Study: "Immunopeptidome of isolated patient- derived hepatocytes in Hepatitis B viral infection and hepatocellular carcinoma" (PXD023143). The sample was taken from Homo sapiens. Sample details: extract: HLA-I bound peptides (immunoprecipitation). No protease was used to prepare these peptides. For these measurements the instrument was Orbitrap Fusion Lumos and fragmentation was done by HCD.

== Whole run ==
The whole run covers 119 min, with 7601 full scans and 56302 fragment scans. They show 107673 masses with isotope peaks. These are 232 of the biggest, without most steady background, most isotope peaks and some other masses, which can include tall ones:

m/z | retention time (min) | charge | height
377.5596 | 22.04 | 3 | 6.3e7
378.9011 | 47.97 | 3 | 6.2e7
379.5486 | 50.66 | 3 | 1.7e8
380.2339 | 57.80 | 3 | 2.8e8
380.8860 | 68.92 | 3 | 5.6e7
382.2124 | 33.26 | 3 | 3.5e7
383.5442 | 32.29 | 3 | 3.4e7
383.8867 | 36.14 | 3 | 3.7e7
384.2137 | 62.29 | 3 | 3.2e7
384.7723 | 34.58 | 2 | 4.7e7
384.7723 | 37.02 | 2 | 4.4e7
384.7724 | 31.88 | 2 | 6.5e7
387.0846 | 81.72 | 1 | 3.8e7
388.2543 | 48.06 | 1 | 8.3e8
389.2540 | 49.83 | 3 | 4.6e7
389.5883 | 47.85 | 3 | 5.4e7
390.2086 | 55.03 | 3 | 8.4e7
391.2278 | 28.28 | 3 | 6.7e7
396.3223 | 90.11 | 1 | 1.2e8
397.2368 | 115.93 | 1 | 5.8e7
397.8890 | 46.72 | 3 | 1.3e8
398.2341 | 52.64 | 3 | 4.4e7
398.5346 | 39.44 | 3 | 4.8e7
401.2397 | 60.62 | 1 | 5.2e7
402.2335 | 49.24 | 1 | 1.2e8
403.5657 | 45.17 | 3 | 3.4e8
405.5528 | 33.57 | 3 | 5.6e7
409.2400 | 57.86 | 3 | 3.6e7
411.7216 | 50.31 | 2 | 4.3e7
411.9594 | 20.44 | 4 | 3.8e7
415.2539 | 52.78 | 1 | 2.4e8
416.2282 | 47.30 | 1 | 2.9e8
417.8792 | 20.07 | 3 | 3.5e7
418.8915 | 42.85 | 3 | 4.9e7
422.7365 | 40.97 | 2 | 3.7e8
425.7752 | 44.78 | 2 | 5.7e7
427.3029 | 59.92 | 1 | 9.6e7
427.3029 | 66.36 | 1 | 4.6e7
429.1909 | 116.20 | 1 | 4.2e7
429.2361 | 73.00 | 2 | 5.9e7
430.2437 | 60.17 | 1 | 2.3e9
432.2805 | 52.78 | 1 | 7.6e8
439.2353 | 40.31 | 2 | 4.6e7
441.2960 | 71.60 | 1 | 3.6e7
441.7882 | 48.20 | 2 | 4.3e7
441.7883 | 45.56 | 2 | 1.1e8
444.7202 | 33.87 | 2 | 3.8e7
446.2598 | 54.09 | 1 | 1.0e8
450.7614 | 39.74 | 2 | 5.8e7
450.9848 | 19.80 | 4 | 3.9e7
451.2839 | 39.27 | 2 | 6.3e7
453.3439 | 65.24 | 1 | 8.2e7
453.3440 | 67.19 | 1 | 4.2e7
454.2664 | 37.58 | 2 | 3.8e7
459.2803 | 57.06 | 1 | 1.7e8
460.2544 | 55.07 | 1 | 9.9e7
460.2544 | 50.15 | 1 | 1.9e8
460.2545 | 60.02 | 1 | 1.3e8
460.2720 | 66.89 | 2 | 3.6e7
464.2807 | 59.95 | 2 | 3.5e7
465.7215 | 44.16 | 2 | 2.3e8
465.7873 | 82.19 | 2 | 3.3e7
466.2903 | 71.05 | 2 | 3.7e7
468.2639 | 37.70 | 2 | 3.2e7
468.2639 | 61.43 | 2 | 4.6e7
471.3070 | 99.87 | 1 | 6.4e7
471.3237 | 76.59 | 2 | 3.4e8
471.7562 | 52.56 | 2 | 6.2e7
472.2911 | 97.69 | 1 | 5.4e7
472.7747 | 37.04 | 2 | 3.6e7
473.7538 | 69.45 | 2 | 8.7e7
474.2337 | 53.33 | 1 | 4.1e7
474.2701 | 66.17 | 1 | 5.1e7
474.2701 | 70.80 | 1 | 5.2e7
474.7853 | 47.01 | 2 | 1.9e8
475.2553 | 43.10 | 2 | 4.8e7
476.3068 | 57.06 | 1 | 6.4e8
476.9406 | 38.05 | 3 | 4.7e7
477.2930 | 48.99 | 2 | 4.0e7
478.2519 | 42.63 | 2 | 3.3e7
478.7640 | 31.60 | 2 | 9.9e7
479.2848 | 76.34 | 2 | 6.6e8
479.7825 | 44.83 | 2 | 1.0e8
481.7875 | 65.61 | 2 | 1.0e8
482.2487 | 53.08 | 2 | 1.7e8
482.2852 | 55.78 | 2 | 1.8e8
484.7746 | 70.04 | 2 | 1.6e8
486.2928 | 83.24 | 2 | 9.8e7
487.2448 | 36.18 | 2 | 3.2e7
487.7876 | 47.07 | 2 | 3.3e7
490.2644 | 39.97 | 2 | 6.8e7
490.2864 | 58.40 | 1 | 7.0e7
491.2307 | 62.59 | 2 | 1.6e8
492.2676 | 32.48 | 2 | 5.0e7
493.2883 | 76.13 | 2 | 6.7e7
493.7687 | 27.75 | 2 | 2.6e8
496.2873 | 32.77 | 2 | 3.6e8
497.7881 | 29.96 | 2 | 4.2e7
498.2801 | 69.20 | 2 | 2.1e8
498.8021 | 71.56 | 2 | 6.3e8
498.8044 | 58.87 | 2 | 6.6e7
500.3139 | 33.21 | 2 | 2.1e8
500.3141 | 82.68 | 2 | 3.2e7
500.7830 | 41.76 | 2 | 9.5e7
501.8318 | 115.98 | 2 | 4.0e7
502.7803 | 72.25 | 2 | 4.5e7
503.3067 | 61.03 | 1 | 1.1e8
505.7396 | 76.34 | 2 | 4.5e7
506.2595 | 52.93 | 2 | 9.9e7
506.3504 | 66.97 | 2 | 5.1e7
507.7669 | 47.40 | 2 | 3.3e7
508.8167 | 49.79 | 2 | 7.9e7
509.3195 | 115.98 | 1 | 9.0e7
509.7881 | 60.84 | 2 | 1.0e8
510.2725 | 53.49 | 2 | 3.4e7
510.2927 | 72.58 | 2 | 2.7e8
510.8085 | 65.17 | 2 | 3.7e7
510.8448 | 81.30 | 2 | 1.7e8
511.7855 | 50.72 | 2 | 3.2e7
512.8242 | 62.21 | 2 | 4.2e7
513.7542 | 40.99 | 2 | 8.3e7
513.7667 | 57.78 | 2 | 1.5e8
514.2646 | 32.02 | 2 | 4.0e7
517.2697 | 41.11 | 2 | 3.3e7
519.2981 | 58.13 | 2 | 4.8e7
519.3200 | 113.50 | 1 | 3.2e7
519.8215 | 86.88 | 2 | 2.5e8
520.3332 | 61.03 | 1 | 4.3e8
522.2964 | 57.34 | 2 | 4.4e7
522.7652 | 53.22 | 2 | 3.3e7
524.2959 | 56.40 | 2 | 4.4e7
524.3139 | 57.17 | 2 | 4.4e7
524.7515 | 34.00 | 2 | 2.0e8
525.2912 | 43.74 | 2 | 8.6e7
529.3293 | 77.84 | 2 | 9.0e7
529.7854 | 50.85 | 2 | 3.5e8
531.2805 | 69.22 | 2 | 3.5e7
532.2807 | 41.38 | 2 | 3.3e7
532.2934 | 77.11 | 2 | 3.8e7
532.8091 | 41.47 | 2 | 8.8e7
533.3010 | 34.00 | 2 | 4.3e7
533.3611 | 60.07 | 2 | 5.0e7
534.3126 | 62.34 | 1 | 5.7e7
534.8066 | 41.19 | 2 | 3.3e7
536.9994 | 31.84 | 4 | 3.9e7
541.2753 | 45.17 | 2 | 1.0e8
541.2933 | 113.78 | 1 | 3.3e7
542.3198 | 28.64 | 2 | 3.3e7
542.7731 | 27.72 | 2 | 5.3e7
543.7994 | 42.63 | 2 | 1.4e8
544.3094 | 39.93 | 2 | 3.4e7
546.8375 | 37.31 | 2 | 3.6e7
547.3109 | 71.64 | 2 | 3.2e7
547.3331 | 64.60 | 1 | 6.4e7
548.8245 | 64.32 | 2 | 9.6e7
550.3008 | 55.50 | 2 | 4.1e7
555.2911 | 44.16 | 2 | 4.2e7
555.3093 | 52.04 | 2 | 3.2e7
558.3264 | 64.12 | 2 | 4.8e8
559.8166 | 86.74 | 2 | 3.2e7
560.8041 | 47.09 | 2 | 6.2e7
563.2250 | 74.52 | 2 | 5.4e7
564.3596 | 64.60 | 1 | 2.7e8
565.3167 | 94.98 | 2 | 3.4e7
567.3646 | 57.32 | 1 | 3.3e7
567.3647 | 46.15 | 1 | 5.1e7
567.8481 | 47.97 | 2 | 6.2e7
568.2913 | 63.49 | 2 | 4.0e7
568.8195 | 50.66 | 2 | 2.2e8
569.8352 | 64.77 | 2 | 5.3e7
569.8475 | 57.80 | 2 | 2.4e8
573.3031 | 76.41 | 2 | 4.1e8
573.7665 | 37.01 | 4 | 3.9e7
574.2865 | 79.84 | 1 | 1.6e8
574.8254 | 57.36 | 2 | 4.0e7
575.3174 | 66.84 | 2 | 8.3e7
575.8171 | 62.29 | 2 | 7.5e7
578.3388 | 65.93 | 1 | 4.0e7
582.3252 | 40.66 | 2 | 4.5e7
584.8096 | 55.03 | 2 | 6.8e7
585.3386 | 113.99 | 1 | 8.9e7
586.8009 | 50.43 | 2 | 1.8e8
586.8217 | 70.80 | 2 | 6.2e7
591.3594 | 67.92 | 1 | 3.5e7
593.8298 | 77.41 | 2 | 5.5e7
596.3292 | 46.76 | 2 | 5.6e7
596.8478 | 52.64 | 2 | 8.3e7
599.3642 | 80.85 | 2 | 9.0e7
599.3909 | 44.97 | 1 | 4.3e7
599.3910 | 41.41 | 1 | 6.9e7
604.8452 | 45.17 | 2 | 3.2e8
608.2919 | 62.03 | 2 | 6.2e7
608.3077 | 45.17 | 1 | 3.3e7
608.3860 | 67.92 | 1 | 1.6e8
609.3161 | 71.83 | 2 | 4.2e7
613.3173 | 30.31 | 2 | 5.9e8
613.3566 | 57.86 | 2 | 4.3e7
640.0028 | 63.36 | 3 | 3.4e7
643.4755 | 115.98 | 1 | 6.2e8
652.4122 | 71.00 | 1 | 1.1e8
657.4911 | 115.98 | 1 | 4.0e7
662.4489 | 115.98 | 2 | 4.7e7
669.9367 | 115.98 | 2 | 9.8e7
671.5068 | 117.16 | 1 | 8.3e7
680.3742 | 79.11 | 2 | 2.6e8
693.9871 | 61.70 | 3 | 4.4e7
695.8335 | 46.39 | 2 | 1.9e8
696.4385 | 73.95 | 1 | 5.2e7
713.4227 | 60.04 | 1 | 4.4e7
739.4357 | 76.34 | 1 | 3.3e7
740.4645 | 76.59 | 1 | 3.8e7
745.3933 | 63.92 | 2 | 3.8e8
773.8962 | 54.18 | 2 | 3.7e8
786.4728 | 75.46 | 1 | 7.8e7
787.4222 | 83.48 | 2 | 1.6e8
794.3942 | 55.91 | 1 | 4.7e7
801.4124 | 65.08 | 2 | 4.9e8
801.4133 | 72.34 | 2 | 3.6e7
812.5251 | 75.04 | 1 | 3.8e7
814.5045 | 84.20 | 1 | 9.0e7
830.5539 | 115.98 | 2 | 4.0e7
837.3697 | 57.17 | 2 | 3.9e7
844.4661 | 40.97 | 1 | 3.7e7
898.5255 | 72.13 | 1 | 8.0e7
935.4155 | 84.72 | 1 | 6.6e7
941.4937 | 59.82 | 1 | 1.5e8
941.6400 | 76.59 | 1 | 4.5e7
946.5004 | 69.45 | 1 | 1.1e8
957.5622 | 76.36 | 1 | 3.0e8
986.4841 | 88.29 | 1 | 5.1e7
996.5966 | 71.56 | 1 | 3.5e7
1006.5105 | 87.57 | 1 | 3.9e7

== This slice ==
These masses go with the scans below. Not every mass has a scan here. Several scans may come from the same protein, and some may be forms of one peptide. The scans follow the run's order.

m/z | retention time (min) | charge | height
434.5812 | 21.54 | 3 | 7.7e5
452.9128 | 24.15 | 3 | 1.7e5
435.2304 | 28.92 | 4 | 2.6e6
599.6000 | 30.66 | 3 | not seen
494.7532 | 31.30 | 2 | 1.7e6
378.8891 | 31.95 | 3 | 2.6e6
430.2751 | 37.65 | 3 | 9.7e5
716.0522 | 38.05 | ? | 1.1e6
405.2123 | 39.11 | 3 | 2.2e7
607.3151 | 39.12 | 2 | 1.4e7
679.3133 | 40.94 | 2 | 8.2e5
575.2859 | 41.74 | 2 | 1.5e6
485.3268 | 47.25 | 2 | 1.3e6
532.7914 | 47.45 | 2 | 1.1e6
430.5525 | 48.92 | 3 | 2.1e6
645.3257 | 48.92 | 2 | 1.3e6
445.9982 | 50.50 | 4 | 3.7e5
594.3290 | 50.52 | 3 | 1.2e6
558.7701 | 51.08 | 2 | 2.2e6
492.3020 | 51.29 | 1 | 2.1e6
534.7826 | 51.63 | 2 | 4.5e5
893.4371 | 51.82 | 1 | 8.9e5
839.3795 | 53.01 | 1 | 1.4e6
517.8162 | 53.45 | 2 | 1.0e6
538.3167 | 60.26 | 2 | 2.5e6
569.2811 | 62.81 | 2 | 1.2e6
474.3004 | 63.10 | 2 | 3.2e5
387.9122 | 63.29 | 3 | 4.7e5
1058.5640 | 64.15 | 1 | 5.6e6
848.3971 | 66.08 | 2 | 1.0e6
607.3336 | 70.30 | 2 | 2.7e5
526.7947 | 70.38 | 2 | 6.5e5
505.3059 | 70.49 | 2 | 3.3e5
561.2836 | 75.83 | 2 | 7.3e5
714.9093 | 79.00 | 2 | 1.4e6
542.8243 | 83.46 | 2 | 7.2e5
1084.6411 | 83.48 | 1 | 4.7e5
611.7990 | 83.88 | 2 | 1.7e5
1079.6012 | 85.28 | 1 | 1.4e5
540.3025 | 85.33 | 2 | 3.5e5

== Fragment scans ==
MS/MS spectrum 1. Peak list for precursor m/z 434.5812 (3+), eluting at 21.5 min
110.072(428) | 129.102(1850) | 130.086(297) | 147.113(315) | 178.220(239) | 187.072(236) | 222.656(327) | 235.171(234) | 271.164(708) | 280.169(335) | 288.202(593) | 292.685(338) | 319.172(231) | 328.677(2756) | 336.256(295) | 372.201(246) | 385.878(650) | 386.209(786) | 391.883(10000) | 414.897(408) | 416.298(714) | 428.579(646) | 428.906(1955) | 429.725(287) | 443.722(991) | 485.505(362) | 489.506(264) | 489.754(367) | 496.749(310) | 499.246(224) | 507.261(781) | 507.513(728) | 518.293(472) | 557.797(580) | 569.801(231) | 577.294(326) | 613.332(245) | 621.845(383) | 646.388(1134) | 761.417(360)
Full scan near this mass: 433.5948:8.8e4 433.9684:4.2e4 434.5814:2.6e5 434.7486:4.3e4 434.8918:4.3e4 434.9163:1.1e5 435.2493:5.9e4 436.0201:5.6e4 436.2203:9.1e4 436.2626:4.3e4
Shortlist:
  RLRDDTELRK (prob. 90%)
Source protein: Fumarylacetoacetase (FAH, P16930)
Annotated peaks: 147.113: y1, 416.298: y3, 646.388: y5, 761.417: y6, 271.164: b4²⁺, 328.677: b5²⁺, 443.722: b7²⁺, 129.102: y1-H2O, 130.086: y1-NH3, 569.801: b9-NH3²⁺, 428.579: p-H2O³⁺, 428.906: p-NH3³⁺

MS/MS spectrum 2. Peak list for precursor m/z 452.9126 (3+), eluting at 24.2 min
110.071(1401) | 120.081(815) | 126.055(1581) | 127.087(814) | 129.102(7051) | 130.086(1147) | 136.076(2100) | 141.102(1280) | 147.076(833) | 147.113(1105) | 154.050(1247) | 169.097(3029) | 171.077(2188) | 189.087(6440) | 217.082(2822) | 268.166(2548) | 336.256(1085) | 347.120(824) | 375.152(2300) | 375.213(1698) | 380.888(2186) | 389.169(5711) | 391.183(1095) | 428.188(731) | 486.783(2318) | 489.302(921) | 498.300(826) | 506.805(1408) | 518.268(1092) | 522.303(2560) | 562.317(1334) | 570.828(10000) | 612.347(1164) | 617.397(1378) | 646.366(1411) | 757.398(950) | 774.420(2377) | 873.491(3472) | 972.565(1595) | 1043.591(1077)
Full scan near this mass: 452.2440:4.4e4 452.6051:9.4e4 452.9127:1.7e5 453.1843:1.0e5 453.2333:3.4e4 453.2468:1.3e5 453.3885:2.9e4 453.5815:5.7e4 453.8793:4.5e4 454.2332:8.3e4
Shortlist:
  SEPAVVQKRASGQ (prob. 99%)
Source protein: Large ribosomal subunit protein bL28m (MRPL28, Q13084)
Annotated peaks: 147.076: y1, 518.268: y5, 646.366: y6, 774.420: y7, 873.491: y8, 972.565: y9, 486.783: y9²⁺, 1043.591: y10, 522.303: y10²⁺, 570.828: y11²⁺, 380.888: y11³⁺, 217.082: b2, 757.398: y7-NH3, 562.317: y11-NH3²⁺, 189.087: a2, 141.102: int PA-CO, 169.097: int PA, 268.166: int PAV

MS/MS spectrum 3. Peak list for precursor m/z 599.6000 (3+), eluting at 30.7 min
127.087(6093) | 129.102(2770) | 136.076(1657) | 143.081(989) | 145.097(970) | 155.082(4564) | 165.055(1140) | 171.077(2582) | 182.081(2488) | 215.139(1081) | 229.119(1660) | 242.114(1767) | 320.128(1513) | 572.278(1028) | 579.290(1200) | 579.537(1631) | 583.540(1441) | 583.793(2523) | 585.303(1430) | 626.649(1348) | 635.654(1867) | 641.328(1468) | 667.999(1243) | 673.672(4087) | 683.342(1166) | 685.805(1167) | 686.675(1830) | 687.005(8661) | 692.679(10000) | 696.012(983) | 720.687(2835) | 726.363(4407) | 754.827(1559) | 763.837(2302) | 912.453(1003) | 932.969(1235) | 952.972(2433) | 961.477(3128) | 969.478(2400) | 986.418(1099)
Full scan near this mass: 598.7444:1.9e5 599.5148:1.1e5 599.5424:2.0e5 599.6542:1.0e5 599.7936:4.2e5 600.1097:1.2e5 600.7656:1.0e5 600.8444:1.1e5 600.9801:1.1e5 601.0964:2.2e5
Shortlist:
  TYRIGHHSTSDDSSAY (prob. 60%)
  something unlisted (prob. 40%)
Source protein: 2-oxoisovalerate dehydrogenase subunit alpha, mitochondrial (BCKDHA, P12694), if the peptide is right
Annotated peaks: 182.081: y1, 685.805: b12²⁺, 763.837: b14-H2O²⁺, 136.076: Y immonium

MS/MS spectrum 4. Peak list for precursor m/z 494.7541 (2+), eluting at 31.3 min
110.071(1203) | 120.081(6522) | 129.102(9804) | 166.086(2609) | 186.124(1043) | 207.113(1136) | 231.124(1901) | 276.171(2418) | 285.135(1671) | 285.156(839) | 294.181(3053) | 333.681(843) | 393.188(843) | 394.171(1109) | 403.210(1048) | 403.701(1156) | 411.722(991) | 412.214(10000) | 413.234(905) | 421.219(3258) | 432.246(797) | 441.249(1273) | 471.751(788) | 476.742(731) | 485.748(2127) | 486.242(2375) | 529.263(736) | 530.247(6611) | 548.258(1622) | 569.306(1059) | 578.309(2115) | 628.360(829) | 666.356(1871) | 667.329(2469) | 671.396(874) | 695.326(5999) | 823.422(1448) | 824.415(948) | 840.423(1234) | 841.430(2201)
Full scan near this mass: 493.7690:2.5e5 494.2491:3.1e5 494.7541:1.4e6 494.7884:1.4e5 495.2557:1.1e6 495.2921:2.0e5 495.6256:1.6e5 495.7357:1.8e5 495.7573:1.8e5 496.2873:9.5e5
Shortlist:
  [Gln->pyro-Glu]-QNGKHFKF (prob. 99%)
Source protein: Fatty acid-binding protein, liver (FABP1, P07148)
Annotated peaks: 166.086: y1, 294.181: y2, 441.249: y3, 578.309: y4, 548.258: b5, 695.326: b6, 823.422: b7, 412.214: b7²⁺, 276.171: y2-H2O, 393.188: b4-H2O, 394.171: b4-NH3, 530.247: b5-H2O, 403.210: b7-H2O²⁺, 403.701: b7-NH3²⁺, 667.329: a6, 485.748: p-H2O²⁺, 486.242: p-NH3²⁺, 186.124: int GK, 285.135: int HF, 110.071: H immonium, 120.081: F immonium
Likely co-fragmented peptide: FSSPHGKDL/2 at m/z 494.25, with 432.246: y4, 569.306: y5, 666.356: y6, 840.423: y8

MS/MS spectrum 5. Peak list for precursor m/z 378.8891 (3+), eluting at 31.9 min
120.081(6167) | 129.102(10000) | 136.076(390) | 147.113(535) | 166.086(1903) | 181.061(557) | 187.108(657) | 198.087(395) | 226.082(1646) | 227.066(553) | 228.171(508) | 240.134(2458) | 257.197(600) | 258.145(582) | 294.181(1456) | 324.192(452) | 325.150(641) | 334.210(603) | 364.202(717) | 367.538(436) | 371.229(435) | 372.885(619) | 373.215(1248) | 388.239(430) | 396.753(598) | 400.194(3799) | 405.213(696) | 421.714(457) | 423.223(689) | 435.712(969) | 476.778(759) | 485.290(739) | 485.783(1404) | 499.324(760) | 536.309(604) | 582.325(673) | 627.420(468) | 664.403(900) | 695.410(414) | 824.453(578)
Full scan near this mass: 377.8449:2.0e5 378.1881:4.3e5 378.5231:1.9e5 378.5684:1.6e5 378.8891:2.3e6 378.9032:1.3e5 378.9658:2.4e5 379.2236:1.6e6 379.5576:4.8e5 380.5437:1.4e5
Shortlist:
  QDVKKIEKF (prob. 99%)
Source protein: Signal recognition particle 9 kDa protein (SRP9, P49458)
Annotated peaks: 166.086: y1, 294.181: y2, 423.223: y3, 536.309: y4, 664.403: y5, 396.753: y6²⁺, 485.290: b8²⁺, 405.213: y3-H2O, 324.192: y5-NH3²⁺, 388.239: y6-NH3²⁺, 226.082: b2-H2O, 227.066: b2-NH3, 325.150: b3-H2O, 582.325: b5-NH3, 695.410: b6-NH3, 824.453: b7-NH3, 476.778: b8-NH3²⁺, 372.885: p-H2O³⁺, 373.215: p-NH3³⁺, 228.171: int VK, 240.134: int EK-H2O, 257.197: int KK, 258.145: int EK, 371.229: int KIE, 499.324: int KKIE, 120.081: F immonium

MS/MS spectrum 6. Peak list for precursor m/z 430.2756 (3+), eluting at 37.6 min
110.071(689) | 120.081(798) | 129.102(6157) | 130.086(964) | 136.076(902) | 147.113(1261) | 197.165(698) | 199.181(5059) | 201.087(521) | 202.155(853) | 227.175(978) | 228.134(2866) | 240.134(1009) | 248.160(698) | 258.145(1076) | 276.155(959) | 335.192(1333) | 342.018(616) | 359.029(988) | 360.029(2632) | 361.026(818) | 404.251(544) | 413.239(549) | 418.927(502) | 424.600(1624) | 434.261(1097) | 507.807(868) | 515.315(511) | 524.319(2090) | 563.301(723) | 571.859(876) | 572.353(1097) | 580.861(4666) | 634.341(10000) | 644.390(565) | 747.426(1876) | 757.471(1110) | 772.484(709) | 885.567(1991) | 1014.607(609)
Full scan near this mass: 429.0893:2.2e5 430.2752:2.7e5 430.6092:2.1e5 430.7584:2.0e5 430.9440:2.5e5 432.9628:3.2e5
Shortlist:
  KLFRNILKEK (prob. 99%)
Source protein: Fructose-bisphosphate aldolase B (ALDOB, P05062)
Annotated peaks: 147.113: y1, 276.155: y2, 404.251: y3, 524.319: y8²⁺, 580.861: y9²⁺, 772.484: b6, 885.567: b7, 571.859: b9²⁺, 129.102: y1-H2O, 130.086: y1-NH3, 258.145: y2-H2O, 515.315: y8-H2O²⁺, 572.353: y9-NH3²⁺, 424.600: p-NH3³⁺, 120.081: F immonium

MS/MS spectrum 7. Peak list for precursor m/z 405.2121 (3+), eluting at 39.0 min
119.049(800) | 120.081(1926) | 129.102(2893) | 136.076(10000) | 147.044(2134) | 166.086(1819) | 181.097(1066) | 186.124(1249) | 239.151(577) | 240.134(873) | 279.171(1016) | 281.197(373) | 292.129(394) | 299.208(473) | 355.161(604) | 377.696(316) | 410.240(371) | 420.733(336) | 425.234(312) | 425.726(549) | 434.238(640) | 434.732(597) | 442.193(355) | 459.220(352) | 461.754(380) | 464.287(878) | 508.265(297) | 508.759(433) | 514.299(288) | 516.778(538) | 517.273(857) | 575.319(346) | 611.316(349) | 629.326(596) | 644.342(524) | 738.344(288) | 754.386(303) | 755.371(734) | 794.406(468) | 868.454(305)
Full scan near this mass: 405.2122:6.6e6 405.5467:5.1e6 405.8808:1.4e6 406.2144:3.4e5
Shortlist:
  YQKDSQGKLF (prob. 99%)
Source protein: Fructose-bisphosphate aldolase B (ALDOB, P05062)
Annotated peaks: 166.086: y1, 279.171: y2, 464.287: y4, 794.406: y7, 461.754: y8²⁺, 292.129: b2, 575.319: y5-NH3, 516.778: y9-H2O²⁺, 517.273: y9-NH3²⁺, 186.124: int GK, 299.208: int GKL, 459.220: int QKDS, 120.081: F immonium, 136.076: Y immonium

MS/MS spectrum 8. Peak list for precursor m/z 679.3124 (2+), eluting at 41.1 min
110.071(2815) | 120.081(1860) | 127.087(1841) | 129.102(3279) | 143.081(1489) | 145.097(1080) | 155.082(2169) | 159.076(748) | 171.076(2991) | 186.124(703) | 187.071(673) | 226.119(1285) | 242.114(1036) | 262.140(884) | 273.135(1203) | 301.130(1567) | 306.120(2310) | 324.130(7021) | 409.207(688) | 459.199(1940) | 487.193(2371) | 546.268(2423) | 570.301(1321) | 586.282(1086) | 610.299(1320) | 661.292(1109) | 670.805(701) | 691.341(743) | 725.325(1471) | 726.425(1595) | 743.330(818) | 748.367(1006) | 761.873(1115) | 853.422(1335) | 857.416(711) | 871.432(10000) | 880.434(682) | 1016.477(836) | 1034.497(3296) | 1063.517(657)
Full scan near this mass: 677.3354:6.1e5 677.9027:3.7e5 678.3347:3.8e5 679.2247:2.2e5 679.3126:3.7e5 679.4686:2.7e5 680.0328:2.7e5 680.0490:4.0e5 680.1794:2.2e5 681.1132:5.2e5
Shortlist:
  GEHYPLDHFDK (prob. 99%)
Source protein: 2-oxoisovalerate dehydrogenase subunit alpha, mitochondrial (BCKDHA, P12694)
Annotated peaks: 262.140: y2, 409.207: y3, 546.268: y4, 661.292: y5, 871.432: y7, 1034.497: y8, 586.282: y9²⁺, 187.071: b2, 324.130: b3, 487.193: b4, 129.102: y1-H2O, 853.422: y7-H2O, 1016.477: y8-H2O, 306.120: b3-H2O, 159.076: a2, 459.199: a4, 670.805: p-NH3²⁺, 273.135: int HY-CO, 301.130: int HY, 610.299: int PLDHF, 725.325: int PLDHFD, 110.071: H immonium, 120.081: F immonium

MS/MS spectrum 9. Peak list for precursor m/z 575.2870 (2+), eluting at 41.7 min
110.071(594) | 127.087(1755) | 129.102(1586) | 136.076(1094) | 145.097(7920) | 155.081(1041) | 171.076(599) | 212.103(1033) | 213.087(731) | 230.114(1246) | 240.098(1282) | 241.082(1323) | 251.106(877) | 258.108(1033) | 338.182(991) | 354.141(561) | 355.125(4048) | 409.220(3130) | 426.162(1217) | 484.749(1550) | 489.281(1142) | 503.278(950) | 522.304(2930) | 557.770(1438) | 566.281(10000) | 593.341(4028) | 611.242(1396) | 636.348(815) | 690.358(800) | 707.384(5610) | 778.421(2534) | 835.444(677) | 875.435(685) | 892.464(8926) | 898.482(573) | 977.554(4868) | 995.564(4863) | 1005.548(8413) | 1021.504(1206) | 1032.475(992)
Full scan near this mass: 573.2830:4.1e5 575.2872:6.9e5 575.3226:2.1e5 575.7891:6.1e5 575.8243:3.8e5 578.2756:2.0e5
Shortlist:
  QENANALARY (prob. 99%)
Source protein: Fructose-bisphosphate aldolase B (ALDOB, P05062)
Annotated peaks: 338.182: y2, 409.220: y3, 522.304: y4, 593.341: y5, 707.384: y6, 778.421: y7, 892.464: y8, 1021.504: y9, 258.108: b2, 484.749: b9²⁺, 690.358: y6-NH3, 875.435: y8-NH3, 240.098: b2-H2O, 241.082: b2-NH3, 354.141: b3-H2O, 355.125: b3-NH3, 426.162: b4-NH3, 611.242: b6-NH3, 230.114: a2, 566.281: p-H2O²⁺, 136.076: Y immonium

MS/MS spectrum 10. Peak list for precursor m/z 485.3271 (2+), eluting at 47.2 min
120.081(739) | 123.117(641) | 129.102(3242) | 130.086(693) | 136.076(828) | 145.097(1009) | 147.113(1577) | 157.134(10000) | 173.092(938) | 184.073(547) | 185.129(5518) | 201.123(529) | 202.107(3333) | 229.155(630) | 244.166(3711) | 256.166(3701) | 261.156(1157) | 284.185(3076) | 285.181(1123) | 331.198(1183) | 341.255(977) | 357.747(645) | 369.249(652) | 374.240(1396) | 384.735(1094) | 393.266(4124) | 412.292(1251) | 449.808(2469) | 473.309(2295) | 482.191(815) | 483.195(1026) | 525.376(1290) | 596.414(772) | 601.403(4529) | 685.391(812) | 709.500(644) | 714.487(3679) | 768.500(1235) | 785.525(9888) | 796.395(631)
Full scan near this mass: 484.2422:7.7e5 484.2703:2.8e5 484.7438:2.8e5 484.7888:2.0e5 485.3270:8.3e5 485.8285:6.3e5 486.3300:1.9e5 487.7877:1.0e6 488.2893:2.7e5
Shortlist:
  ALAIKVLNK (prob. 99%)
Source protein: Proteasome subunit alpha type-4 (PSMA4, P25789)
Annotated peaks: 147.113: y1, 261.156: y2, 374.240: y3, 473.309: y4, 601.403: y5, 714.487: y6, 357.747: y6²⁺, 785.525: y7, 393.266: y7²⁺, 449.808: y8²⁺, 185.129: b2, 256.166: b3, 369.249: b4, 596.414: b6, 709.500: b7, 129.102: y1-H2O, 130.086: y1-NH3, 768.500: y7-NH3, 157.134: a2, 341.255: a4, 412.292: int AIKV

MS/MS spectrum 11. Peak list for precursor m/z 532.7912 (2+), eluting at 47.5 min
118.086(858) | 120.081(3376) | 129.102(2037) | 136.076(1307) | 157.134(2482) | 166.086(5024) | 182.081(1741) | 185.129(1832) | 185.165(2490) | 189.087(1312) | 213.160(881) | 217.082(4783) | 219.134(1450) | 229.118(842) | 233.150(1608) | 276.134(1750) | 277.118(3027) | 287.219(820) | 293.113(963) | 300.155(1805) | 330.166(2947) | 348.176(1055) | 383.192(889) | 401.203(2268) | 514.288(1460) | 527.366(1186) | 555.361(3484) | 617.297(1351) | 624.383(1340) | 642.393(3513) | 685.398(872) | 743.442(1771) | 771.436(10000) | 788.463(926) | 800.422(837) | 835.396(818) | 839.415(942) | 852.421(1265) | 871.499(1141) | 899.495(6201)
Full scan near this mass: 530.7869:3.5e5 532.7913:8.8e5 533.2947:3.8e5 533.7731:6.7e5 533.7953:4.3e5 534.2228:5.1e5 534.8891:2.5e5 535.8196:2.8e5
Shortlist:
  VIRSVSEQF (prob. 99%)
Source protein: ATPase GET3 (GET3, O43681)
Annotated peaks: 166.086: y1, 852.421: y7, 213.160: b2, 555.361: b5, 642.393: b6, 771.436: b7, 899.495: b8, 276.134: y2-H2O, 277.118: y2-NH3, 835.396: y7-NH3, 624.383: b6-H2O, 185.165: a2, 527.366: a5, 743.442: a7, 871.499: a8, 189.087: int SE-CO, 217.082: int SE, 120.081: F immonium

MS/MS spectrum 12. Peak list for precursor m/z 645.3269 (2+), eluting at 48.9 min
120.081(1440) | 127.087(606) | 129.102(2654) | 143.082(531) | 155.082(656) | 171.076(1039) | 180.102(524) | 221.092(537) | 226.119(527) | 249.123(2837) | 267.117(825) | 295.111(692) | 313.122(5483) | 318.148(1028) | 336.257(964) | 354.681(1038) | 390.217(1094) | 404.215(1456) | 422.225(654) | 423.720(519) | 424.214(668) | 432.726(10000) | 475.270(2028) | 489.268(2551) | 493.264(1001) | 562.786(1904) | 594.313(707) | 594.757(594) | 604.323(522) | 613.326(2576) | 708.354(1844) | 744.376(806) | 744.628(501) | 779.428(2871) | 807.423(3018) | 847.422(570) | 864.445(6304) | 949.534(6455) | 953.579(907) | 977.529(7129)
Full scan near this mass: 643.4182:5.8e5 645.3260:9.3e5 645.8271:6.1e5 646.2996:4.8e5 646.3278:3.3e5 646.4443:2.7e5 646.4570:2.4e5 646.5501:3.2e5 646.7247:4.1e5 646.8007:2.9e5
Shortlist:
  RQHATNVGIM[Oxidation]F (prob. 99%)
Source protein: Fumarylacetoacetase (FAH, P16930)
Annotated peaks: 313.122: y2, 422.225: b3, 493.264: b4, 594.313: b5, 708.354: b6, 354.681: b6²⁺, 807.423: b7, 404.215: b7²⁺, 864.445: b8, 432.726: b8²⁺, 977.529: b9, 489.268: b9²⁺, 562.786: b10²⁺, 249.123: y2-CH4SO, 295.111: y2-H2O, 847.422: b8-NH3, 423.720: b8-H2O²⁺, 424.214: b8-NH3²⁺, 779.428: a7, 949.534: a9, 613.326: p-CH4SO²⁺, 318.148: int GIM[Oxidation], 120.081: F immonium

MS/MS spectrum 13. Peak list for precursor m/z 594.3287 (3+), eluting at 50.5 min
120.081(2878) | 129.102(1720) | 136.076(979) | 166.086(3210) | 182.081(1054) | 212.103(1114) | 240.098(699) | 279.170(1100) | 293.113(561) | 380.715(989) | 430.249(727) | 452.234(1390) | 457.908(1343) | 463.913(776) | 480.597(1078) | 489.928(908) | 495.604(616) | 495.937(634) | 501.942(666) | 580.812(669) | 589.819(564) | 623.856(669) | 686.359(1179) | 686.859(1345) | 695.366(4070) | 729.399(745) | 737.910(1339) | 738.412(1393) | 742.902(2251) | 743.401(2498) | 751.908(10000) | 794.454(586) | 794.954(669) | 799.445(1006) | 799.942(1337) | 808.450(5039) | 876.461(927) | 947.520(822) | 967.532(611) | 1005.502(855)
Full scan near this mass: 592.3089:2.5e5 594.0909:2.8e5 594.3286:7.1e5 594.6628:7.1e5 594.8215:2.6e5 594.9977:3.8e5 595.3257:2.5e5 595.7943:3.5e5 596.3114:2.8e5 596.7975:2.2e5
Shortlist:
  EQAERKPKPNPNLLF (prob. 90%)
Source protein: 2-oxoisovalerate dehydrogenase subunit alpha, mitochondrial (BCKDHA, P12694)
Annotated peaks: 166.086: y1, 279.170: y2, 967.532: b8, 589.819: b10²⁺, 695.366: b12²⁺, 751.908: b13²⁺, 808.450: b14²⁺, 240.098: b2-H2O, 580.812: b10-H2O²⁺, 686.359: b12-H2O²⁺, 686.859: b12-NH3²⁺, 742.902: b13-H2O²⁺, 743.401: b13-NH3²⁺, 799.445: b14-H2O²⁺, 799.942: b14-NH3²⁺, 212.103: int PN, 120.081: F immonium

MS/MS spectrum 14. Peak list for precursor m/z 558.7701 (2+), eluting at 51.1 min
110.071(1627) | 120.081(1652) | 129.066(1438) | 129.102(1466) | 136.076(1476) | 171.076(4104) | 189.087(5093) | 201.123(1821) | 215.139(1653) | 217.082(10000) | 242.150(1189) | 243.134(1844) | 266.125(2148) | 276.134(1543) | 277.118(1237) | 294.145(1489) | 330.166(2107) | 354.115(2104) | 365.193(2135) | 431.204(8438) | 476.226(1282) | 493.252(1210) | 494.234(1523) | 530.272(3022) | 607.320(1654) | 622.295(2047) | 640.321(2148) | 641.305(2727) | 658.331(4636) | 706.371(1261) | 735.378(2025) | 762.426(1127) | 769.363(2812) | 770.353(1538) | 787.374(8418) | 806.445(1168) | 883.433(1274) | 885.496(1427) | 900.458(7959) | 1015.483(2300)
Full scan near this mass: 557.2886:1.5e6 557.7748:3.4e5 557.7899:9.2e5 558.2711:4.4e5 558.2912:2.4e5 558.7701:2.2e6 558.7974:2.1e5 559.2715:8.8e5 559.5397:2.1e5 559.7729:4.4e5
Shortlist:
  TDLEQVHQF (prob. 99%)
Source protein: KN motif and ankyrin repeat domain-containing protein 1 (KANK1, Q14678)
Annotated peaks: 294.145: y2, 431.204: y3, 530.272: y4, 658.331: y5, 787.374: y6, 900.458: y7, 1015.483: y8, 217.082: b2, 330.166: b3, 476.226: b8²⁺, 276.134: y2-H2O, 277.118: y2-NH3, 641.305: y5-NH3, 769.363: y6-H2O, 770.353: y6-NH3, 883.433: y7-NH3, 189.087: a2, 215.139: int LE-CO, 243.134: int LE, 266.125: int HQ, 365.193: int QVH, 493.252: int QVHQ, 494.234: int EQVH, 110.071: H immonium, 120.081: F immonium

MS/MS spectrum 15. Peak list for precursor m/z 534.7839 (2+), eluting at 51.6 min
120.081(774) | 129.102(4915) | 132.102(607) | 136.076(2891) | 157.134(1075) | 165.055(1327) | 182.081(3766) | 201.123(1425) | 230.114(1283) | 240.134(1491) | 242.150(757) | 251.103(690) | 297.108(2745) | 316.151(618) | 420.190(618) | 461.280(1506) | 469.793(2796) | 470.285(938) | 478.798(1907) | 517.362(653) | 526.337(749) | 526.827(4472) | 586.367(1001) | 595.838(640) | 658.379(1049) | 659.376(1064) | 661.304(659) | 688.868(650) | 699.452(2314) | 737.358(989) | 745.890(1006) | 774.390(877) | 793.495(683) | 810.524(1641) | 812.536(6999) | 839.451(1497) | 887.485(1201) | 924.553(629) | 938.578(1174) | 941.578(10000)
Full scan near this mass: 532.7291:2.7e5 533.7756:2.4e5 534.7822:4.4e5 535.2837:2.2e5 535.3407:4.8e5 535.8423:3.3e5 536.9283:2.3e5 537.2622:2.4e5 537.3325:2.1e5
Shortlist:
  TQKTISLDY (prob. 99%)
Source protein: Activating signal cointegrator 1 complex subunit 3 (ASCC3, Q8N3C0)
Annotated peaks: 182.081: y1, 297.108: y2, 839.451: y7, 230.114: b2, 659.376: b6, 887.485: b8, 316.151: int SLD, 136.076: Y immonium
Likely co-fragmented peptide: KELLRVAQI/2 at m/z 535.34, with 132.102: y1, 586.367: y5, 699.452: y6, 810.524: b7, 812.536: y7, 938.578: b8, 941.578: y8

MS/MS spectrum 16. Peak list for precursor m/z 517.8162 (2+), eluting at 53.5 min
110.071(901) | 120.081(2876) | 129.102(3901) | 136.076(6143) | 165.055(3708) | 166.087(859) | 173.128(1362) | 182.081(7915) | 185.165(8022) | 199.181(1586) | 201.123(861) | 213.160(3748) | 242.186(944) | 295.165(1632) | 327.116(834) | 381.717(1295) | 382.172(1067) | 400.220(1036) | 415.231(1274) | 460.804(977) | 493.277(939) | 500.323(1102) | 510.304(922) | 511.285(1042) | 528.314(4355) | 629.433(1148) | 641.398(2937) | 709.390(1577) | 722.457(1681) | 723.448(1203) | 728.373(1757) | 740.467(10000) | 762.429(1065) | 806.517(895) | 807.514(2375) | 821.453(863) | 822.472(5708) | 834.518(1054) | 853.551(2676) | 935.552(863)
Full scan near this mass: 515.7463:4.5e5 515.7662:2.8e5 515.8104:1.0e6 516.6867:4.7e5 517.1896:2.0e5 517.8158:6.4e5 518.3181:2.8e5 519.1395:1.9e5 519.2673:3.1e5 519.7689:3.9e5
Shortlist:
  VIIKGTQIY (prob. 99%)
Source protein: Activating signal cointegrator 1 complex subunit 3 (ASCC3, Q8N3C0)
Annotated peaks: 182.081: y1, 295.165: y2, 709.390: y6, 822.472: y7, 935.552: y8, 213.160: b2, 740.467: b7, 853.551: b8, 722.457: b7-H2O, 185.165: a2, 242.186: int IK, 400.220: int GTQI, 415.231: int KGTQ, 136.076: Y immonium

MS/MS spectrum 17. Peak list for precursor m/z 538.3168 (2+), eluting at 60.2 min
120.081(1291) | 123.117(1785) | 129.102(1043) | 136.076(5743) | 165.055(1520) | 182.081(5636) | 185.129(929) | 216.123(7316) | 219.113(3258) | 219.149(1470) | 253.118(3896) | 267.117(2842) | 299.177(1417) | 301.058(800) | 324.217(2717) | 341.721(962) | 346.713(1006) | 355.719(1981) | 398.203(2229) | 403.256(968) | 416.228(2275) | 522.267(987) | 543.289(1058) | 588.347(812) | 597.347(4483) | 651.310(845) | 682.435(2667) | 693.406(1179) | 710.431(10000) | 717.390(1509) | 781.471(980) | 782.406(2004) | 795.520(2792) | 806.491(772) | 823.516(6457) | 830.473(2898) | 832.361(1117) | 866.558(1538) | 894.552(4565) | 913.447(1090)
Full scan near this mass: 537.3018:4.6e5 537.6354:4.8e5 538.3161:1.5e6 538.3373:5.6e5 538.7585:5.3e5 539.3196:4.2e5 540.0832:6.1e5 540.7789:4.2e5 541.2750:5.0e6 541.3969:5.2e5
Shortlist:
  QLRAQILAY (prob. 99%)
Source protein: SWI/SNF-related matrix-associated actin-dependent regulator of chromatin subfamily A member 2 (SMARCA2, P51531)
Annotated peaks: 182.081: y1, 253.118: y2, 597.347: b5, 299.177: b5²⁺, 710.431: b6, 355.719: b6²⁺, 823.516: b7, 894.552: b8, 693.406: b6-NH3, 346.713: b6-H2O²⁺, 806.491: b7-NH3, 403.256: b7-H2O²⁺, 682.435: a6, 795.520: a7, 866.558: a8, 185.129: int LA, 136.076: Y immonium

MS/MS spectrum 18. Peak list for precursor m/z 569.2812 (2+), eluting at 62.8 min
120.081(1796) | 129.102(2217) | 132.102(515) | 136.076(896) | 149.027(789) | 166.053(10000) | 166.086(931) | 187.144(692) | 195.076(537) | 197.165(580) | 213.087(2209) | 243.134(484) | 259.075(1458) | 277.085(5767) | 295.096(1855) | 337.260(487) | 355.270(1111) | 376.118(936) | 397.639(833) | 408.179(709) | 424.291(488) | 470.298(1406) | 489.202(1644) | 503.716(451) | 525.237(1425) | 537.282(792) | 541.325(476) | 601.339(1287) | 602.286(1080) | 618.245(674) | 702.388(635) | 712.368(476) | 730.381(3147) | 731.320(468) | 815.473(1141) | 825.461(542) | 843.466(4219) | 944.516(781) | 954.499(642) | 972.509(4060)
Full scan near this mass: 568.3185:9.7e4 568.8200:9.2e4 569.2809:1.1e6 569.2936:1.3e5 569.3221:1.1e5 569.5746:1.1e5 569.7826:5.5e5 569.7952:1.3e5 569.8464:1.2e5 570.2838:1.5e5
Shortlist:
  KLLDMELEM[Oxidation] (prob. 99%)
Source protein: Fumarylacetoacetase (FAH, P16930)
Annotated peaks: 166.053: y1, 295.096: y2, 408.179: y3, 355.270: b3, 470.298: b4, 601.339: b5, 730.381: b6, 843.466: b7, 972.509: b8, 277.085: y2-H2O, 337.260: b3-H2O, 712.368: b6-H2O, 825.461: b7-H2O, 954.499: b8-H2O, 702.388: a6, 815.473: a7, 944.516: a8, 537.282: p-CH4SO²⁺, 243.134: int EL, 376.118: int DME, 489.202: int LDME

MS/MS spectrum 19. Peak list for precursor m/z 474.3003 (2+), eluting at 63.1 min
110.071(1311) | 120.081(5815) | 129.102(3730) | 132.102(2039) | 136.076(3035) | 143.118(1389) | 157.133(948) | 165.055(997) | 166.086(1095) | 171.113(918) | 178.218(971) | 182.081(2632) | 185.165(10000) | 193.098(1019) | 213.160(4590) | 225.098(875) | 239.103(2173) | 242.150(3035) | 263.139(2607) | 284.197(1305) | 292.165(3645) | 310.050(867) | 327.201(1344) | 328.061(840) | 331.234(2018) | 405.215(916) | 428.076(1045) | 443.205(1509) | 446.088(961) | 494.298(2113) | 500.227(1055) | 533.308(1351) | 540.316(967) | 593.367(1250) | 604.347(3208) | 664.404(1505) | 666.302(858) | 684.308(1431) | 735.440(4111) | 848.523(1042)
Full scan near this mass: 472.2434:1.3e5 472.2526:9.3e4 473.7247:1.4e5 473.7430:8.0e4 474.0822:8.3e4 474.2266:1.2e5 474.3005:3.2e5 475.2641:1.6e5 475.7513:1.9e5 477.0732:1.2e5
Shortlist:
  VLAAVYKAL (prob. 99%)
Source protein: Fructose-bisphosphate aldolase B (ALDOB, P05062) (or a close relative)
Annotated peaks: 132.102: y1, 331.234: y3, 494.298: y4, 593.367: y5, 664.404: y6, 735.440: y7, 848.523: y8, 213.160: b2, 284.197: b3, 185.165: a2, 242.150: int AAV, 405.215: int AAVY, 136.076: Y immonium

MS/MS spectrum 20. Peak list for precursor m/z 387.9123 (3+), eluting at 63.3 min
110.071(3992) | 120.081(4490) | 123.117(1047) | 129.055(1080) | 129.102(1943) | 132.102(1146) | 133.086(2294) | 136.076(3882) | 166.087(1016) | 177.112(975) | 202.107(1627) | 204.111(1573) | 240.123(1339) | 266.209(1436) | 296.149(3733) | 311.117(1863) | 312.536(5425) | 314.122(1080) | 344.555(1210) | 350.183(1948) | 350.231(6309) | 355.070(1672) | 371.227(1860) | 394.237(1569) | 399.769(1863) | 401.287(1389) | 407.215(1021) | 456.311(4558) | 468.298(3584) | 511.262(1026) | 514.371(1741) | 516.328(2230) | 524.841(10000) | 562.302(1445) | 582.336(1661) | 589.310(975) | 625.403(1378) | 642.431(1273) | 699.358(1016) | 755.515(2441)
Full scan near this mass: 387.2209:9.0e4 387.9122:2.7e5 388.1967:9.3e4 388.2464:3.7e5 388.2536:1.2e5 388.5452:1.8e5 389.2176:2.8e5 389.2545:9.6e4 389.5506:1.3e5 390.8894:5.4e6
Shortlist:
  [Acetyl]-AHRLQIRLL (prob. 99%)
Source protein: Haloacid dehalogenase-like hydrolase domain-containing protein 3 (HDHD3, Q9BSH5)
Annotated peaks: 132.102: y1, 401.287: y3, 514.371: y4, 642.431: y5, 755.515: y6, 456.311: y7²⁺, 524.841: y8²⁺, 350.231: y8³⁺, 407.215: b3, 204.111: b3²⁺, 625.403: y5-NH3, 516.328: y8-NH3²⁺, 110.071: H immonium

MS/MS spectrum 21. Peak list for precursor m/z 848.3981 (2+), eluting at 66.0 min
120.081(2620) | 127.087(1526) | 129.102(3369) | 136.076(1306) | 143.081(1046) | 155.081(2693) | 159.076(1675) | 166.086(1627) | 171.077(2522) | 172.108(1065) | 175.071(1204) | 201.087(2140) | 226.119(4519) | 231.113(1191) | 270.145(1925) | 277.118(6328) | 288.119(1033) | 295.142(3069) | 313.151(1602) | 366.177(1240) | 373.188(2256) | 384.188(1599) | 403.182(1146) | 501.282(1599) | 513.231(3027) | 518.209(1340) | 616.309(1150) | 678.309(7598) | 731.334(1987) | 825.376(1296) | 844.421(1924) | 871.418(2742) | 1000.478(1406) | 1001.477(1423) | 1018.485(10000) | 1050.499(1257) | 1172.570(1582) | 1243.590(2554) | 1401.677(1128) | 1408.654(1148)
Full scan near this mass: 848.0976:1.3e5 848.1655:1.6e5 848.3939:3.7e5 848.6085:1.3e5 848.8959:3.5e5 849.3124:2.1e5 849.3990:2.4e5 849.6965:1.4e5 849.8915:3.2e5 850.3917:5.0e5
Shortlist:
  SSLDDKPQFPGASAEF (prob. 99%)
Source protein: 2-oxoisovalerate dehydrogenase subunit alpha, mitochondrial (BCKDHA, P12694)
Annotated peaks: 166.086: y1, 678.309: y7, 825.376: y8, 1050.499: y10, 1408.654: y13, 175.071: b2, 403.182: b4, 518.209: b5, 871.418: b8, 1018.485: b9, 1172.570: b11, 1243.590: b12, 1401.677: b14, 277.118: y2-H2O, 270.145: b3-H2O, 1000.478: b9-H2O, 127.087: int PG-CO, 155.081: int PG, 159.076: int AS, 201.087: int AE, 226.119: int PQ, 288.119: int SAE, 313.151: int PGAS, 373.188: int PQF, 384.188: int PGASA, 501.282: int KPQF, 513.231: int PGASAE, 120.081: F immonium, 1001.477: b9-H2O isotope

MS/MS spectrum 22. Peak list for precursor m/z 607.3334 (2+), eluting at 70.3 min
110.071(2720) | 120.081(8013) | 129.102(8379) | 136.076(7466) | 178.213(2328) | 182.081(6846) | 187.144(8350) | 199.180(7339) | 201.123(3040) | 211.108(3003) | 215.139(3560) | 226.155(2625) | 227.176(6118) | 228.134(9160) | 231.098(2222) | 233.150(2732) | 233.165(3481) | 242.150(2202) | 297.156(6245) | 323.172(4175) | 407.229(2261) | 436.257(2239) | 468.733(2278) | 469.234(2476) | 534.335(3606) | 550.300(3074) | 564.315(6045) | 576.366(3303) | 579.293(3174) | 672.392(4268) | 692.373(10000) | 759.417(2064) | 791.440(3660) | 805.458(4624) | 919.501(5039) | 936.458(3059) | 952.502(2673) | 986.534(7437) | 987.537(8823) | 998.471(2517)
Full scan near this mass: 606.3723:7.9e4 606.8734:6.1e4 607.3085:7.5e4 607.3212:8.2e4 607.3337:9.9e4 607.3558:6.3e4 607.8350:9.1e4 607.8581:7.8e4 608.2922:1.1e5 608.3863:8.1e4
Shortlist:
  VQPPQLQQLY (prob. 99%)
Source protein: Transcription factor PU.1 (SPI1, P17947)
Annotated peaks: 182.081: y1, 986.534: y8, 228.134: b2, 550.300: b5, 791.440: b7, 919.501: b8, 211.108: b2-NH3, 323.172: int QPP, 436.257: int PPQL, 564.315: int PPQLQ, 692.373: int PPQLQQ, 136.076: Y immonium, 987.537: y8 isotope

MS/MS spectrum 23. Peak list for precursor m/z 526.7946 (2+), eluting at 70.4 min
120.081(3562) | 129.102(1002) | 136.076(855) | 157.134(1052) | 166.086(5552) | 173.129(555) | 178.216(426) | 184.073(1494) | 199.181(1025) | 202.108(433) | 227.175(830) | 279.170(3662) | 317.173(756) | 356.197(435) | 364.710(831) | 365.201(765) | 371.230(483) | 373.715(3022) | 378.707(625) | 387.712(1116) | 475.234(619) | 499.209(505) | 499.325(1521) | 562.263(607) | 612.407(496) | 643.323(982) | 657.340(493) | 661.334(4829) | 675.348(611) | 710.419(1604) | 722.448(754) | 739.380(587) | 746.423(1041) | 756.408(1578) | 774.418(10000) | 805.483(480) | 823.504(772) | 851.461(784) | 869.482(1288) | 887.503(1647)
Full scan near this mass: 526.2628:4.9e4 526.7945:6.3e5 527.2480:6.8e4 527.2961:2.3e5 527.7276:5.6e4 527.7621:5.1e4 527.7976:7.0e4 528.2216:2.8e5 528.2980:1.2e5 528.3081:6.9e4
Shortlist:
  M[Oxidation]QKASVLLF (prob. 99%)
Source protein: GPI ethanolamine phosphate transferase 3, catalytic subunit (PIGO, Q8TEQ8)
Annotated peaks: 166.086: y1, 279.170: y2, 475.234: b4, 562.263: b5, 661.334: b6, 774.418: b7, 387.712: b7²⁺, 887.503: b8, 643.323: b6-H2O, 710.419: b7-CH4SO, 756.408: b7-H2O, 378.707: b7-H2O²⁺, 823.504: b8-CH4SO, 746.423: a7, 199.181: int LL-CO, 227.175: int LL, 371.230: int ASVL, 120.081: F immonium

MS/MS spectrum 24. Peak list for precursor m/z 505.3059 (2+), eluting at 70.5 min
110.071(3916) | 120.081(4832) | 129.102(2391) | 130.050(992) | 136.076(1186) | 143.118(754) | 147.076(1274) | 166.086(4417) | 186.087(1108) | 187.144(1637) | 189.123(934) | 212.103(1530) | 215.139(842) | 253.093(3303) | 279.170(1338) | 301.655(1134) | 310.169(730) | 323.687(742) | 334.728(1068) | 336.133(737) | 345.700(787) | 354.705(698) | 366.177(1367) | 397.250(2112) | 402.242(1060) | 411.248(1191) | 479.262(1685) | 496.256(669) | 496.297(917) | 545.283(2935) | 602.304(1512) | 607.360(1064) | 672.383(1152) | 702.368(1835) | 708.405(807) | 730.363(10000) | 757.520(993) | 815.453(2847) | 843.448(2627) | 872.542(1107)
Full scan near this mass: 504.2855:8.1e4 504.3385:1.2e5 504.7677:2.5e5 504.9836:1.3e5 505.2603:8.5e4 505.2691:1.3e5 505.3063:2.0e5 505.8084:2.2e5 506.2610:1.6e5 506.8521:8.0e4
Shortlist:
  HDLLKTIGL (prob. 99%)
Source protein: Zinc finger protein 318 (ZNF318, Q5VUA4)
Annotated peaks: 189.123: y2, 757.520: y7, 872.542: y8, 253.093: b2, 366.177: b3, 479.262: b4, 607.360: b5, 708.405: b6, 354.705: b6²⁺, 411.248: b7²⁺, 345.700: b6-H2O²⁺, 402.242: b7-H2O²⁺, 496.297: p-H2O²⁺, 110.071: H immonium

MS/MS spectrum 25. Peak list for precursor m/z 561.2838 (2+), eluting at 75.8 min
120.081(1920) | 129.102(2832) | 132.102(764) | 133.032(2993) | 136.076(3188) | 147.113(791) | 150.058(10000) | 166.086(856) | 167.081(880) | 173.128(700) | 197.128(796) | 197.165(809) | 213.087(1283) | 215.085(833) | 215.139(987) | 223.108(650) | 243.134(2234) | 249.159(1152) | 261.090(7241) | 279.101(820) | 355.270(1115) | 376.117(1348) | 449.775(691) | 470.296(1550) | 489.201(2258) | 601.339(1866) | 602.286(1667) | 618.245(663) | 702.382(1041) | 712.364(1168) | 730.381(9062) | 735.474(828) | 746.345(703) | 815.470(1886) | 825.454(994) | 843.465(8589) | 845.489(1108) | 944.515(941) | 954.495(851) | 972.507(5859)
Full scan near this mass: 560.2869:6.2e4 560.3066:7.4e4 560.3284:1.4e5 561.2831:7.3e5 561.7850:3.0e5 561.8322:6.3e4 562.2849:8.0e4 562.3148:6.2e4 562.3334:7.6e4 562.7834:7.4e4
Compared with scan 18, this peptide measures about 15.99 Da lighter. Recurring here: scan 18's b3, b4, b5, b6, b7 and b8. Moved by the same mass: that scan's y1 to 150.058, y2 to 279.101.
Shortlist:
  KLLDMELEM (prob. 99%)
Source protein: Fumarylacetoacetase (FAH, P16930)
Annotated peaks: 150.058: y1, 279.101: y2, 355.270: b3, 470.296: b4, 601.339: b5, 730.381: b6, 843.465: b7, 972.507: b8, 261.090: y2-H2O, 712.364: b6-H2O, 825.454: b7-H2O, 954.495: b8-H2O, 702.382: a6, 815.470: a7, 944.515: a8, 215.139: int EL-CO, 243.134: int EL, 376.117: int DME, 489.201: int LDME

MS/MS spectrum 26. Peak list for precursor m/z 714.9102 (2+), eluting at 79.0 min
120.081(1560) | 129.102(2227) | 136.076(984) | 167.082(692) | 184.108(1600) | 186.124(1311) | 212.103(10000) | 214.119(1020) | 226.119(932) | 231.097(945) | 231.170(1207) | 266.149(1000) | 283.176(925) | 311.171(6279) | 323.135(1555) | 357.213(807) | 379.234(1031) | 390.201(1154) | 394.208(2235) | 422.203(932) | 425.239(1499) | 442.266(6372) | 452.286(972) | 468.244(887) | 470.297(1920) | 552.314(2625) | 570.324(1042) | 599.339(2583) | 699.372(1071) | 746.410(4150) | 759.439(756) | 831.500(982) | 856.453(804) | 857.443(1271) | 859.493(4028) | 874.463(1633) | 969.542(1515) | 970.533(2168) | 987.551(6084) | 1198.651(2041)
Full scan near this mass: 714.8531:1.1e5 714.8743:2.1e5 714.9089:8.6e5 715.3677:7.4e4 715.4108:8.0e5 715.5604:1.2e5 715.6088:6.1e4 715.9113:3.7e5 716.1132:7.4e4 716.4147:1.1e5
Shortlist:
  IDKLEFIQPNVI (prob. 99%)
Source protein: 2-oxoisovalerate dehydrogenase subunit alpha, mitochondrial (BCKDHA, P12694)
Annotated peaks: 231.170: y2, 442.266: y4, 570.324: y5, 357.213: b3, 470.297: b4, 599.339: b5, 746.410: b6, 859.493: b7, 987.551: b8, 1198.651: b10, 425.239: y4-NH3, 452.286: b4-H2O, 969.542: b8-H2O, 970.533: b8-NH3, 831.500: a7, 184.108: int PN-CO, 186.124: int NV-CO, 212.103: int PN, 214.119: int NV, 226.119: int QP, 311.171: int PNV, 390.201: int LEF, 120.081: F immonium

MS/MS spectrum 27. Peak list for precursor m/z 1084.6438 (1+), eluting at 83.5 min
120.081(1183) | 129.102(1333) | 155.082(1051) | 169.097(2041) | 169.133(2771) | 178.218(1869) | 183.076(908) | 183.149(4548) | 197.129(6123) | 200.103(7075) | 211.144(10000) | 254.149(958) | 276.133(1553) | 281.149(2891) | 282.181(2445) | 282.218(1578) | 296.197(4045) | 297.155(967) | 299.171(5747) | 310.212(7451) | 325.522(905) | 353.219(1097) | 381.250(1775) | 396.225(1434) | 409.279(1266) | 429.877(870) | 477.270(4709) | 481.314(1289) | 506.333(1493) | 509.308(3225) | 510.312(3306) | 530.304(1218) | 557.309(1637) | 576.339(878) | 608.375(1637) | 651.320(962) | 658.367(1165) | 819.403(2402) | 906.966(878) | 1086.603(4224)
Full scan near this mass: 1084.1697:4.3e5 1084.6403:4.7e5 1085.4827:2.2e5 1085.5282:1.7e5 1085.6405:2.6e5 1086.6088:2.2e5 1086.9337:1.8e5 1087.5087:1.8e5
Shortlist:
  AQVPIVPVVY (prob. 99%)
Source protein: 1-acyl-sn-glycerol-3-phosphate acyltransferase beta (AGPAT2, O15120)
Annotated peaks: 281.149: y2, 477.270: y4, 576.339: y5, 200.103: b2, 299.171: b3, 396.225: b4, 509.308: b5, 608.375: b6, 481.314: a5, 296.197: int VPV, 310.212: int VPI, 409.279: int VPIV, 506.333: int PIVPV

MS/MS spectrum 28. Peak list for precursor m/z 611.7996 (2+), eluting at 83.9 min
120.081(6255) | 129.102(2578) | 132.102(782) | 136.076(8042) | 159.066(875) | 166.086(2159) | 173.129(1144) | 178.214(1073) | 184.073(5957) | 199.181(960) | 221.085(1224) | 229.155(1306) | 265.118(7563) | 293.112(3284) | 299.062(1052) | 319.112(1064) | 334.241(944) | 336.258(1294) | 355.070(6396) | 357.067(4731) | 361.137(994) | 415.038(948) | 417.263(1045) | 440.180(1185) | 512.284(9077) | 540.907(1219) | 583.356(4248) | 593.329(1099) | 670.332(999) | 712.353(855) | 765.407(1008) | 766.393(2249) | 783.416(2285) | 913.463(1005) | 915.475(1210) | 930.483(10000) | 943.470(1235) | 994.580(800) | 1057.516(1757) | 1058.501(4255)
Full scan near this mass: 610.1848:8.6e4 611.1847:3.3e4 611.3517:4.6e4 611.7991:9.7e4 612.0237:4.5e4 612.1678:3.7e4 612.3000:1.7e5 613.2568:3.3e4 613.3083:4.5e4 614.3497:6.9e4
Shortlist:
  YEFLRSFNF (prob. 99%)
Source protein: tRNA N6-adenosine threonylcarbamoyltransferase, mitochondrial (OSGEPL1, Q9H4B0)
Annotated peaks: 166.086: y1, 670.332: y5, 783.416: y6, 930.483: y7, 293.112: b2, 440.180: b3, 943.470: b7, 1057.516: b8, 765.407: y6-H2O, 766.393: y6-NH3, 913.463: y7-NH3, 265.118: a2, 915.475: a7, 417.263: int FLR, 120.081: F immonium, 136.076: Y immonium

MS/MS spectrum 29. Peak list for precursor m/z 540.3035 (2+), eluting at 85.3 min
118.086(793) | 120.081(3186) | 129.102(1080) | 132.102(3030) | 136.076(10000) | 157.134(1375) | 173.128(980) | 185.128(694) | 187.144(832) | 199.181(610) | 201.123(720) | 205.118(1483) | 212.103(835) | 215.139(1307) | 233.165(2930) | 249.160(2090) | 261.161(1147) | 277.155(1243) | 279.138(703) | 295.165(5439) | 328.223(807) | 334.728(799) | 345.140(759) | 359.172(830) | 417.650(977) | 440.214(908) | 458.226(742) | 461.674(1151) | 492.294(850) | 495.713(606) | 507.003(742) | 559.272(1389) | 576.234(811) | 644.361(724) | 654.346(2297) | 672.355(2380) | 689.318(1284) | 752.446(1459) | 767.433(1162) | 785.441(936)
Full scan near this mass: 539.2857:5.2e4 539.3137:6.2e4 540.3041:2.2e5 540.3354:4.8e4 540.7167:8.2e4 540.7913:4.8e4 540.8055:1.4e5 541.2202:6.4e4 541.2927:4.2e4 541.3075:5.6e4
Shortlist:
  LTDQTLIYL (prob. 99%)
Source protein: Lysine-specific demethylase 2A (KDM2A, Q9Y2K7)
Annotated peaks: 132.102: y1, 295.165: y2, 215.139: b2, 458.226: b4, 559.272: b5, 672.355: b6, 785.441: b7, 277.155: y2-H2O, 440.214: b4-H2O, 654.346: b6-H2O, 767.433: b7-H2O, 187.144: a2, 644.361: a6, 328.223: int TLI, 345.140: int TDQ, 136.076: Y immonium

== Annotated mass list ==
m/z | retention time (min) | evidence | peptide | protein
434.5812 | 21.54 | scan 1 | RLRDDTELRK | FAH
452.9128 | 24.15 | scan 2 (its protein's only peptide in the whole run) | SEPAVVQKRASGQ | MRPL28 (rests on one peptide)
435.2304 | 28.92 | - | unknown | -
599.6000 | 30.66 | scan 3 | TYRIGHHSTSDDSSAY (uncertain) | BCKDHA, if the peptide is right
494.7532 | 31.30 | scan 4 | [Gln->pyro-Glu]-QNGKHFKF | FABP1
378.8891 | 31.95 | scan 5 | QDVKKIEKF | SRP9
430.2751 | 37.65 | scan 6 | KLFRNILKEK | ALDOB
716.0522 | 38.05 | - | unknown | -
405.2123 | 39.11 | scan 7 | YQKDSQGKLF | ALDOB
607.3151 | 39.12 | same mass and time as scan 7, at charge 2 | YQKDSQGKLF | ALDOB
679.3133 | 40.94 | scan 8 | GEHYPLDHFDK | BCKDHA
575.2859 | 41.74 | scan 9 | QENANALARY | ALDOB
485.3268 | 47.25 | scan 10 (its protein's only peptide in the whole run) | ALAIKVLNK | PSMA4 (rests on one peptide)
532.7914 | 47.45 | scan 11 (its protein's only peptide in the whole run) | VIRSVSEQF | GET3 (rests on one peptide)
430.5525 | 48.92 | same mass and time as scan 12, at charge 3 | RQHATNVGIM[Oxidation]F | FAH
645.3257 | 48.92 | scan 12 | RQHATNVGIM[Oxidation]F | FAH
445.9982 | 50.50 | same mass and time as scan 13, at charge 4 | EQAERKPKPNPNLLF | BCKDHA
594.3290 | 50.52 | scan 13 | EQAERKPKPNPNLLF | BCKDHA
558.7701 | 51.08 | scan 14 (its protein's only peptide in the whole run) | TDLEQVHQF | KANK1 (rests on one peptide)
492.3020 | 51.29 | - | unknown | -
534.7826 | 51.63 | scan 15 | TQKTISLDY | ASCC3
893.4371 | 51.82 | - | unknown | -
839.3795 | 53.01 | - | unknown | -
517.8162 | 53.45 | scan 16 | VIIKGTQIY | ASCC3
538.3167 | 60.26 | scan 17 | QLRAQILAY | SMARCA2
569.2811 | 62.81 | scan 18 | KLLDMELEM[Oxidation] | FAH
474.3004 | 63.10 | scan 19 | VLAAVYKAL | ALDOB (or a close relative)
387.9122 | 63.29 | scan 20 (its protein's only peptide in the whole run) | [Acetyl]-AHRLQIRLL | HDHD3 (rests on one peptide)
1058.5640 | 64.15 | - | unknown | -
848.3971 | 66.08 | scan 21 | SSLDDKPQFPGASAEF | BCKDHA
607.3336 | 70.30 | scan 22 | VQPPQLQQLY | SPI1
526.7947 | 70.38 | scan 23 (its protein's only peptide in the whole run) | M[Oxidation]QKASVLLF | PIGO (rests on one peptide)
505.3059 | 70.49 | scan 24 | HDLLKTIGL | ZNF318
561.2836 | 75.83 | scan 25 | KLLDMELEM | FAH
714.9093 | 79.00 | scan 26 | IDKLEFIQPNVI | BCKDHA
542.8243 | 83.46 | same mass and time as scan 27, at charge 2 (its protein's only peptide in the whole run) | AQVPIVPVVY | AGPAT2 (rests on one peptide)
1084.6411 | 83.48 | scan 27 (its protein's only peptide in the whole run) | AQVPIVPVVY | AGPAT2 (rests on one peptide)
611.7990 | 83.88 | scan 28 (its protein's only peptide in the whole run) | YEFLRSFNF | OSGEPL1 (rests on one peptide)
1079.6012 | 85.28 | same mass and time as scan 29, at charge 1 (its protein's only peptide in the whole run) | LTDQTLIYL | KDM2A (rests on one peptide)
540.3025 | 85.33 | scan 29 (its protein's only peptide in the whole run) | LTDQTLIYL | KDM2A (rests on one peptide)

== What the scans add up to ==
- Scans 1, 12, 18 and 25: 3 peptides of Fumarylacetoacetase (FAH, P16930). These scans cover residues 95-104, 131-141 and 194-202 of its 419 residues.
- Scans 6, 7, 9 and 19: 4 peptides of Fructose-bisphosphate aldolase B (ALDOB, P05062). These scans cover residues 85-101, 165-174 and 209-217 of its 364 residues. 1 of the peptides could also come from a close relative.
- Scans 8, 13, 21 and 26: 4 peptides of 2-oxoisovalerate dehydrogenase subunit alpha, mitochondrial (BCKDHA, P12694). These scans cover residues 46-73, 395-409 and 435-445 of its 445 residues. Scan 3 may belong here too.
- Scans 15 and 16: 2 peptides of Activating signal cointegrator 1 complex subunit 3 (ASCC3, Q8N3C0). These scans cover residues 188-196 and 823-831 of its 2202 residues.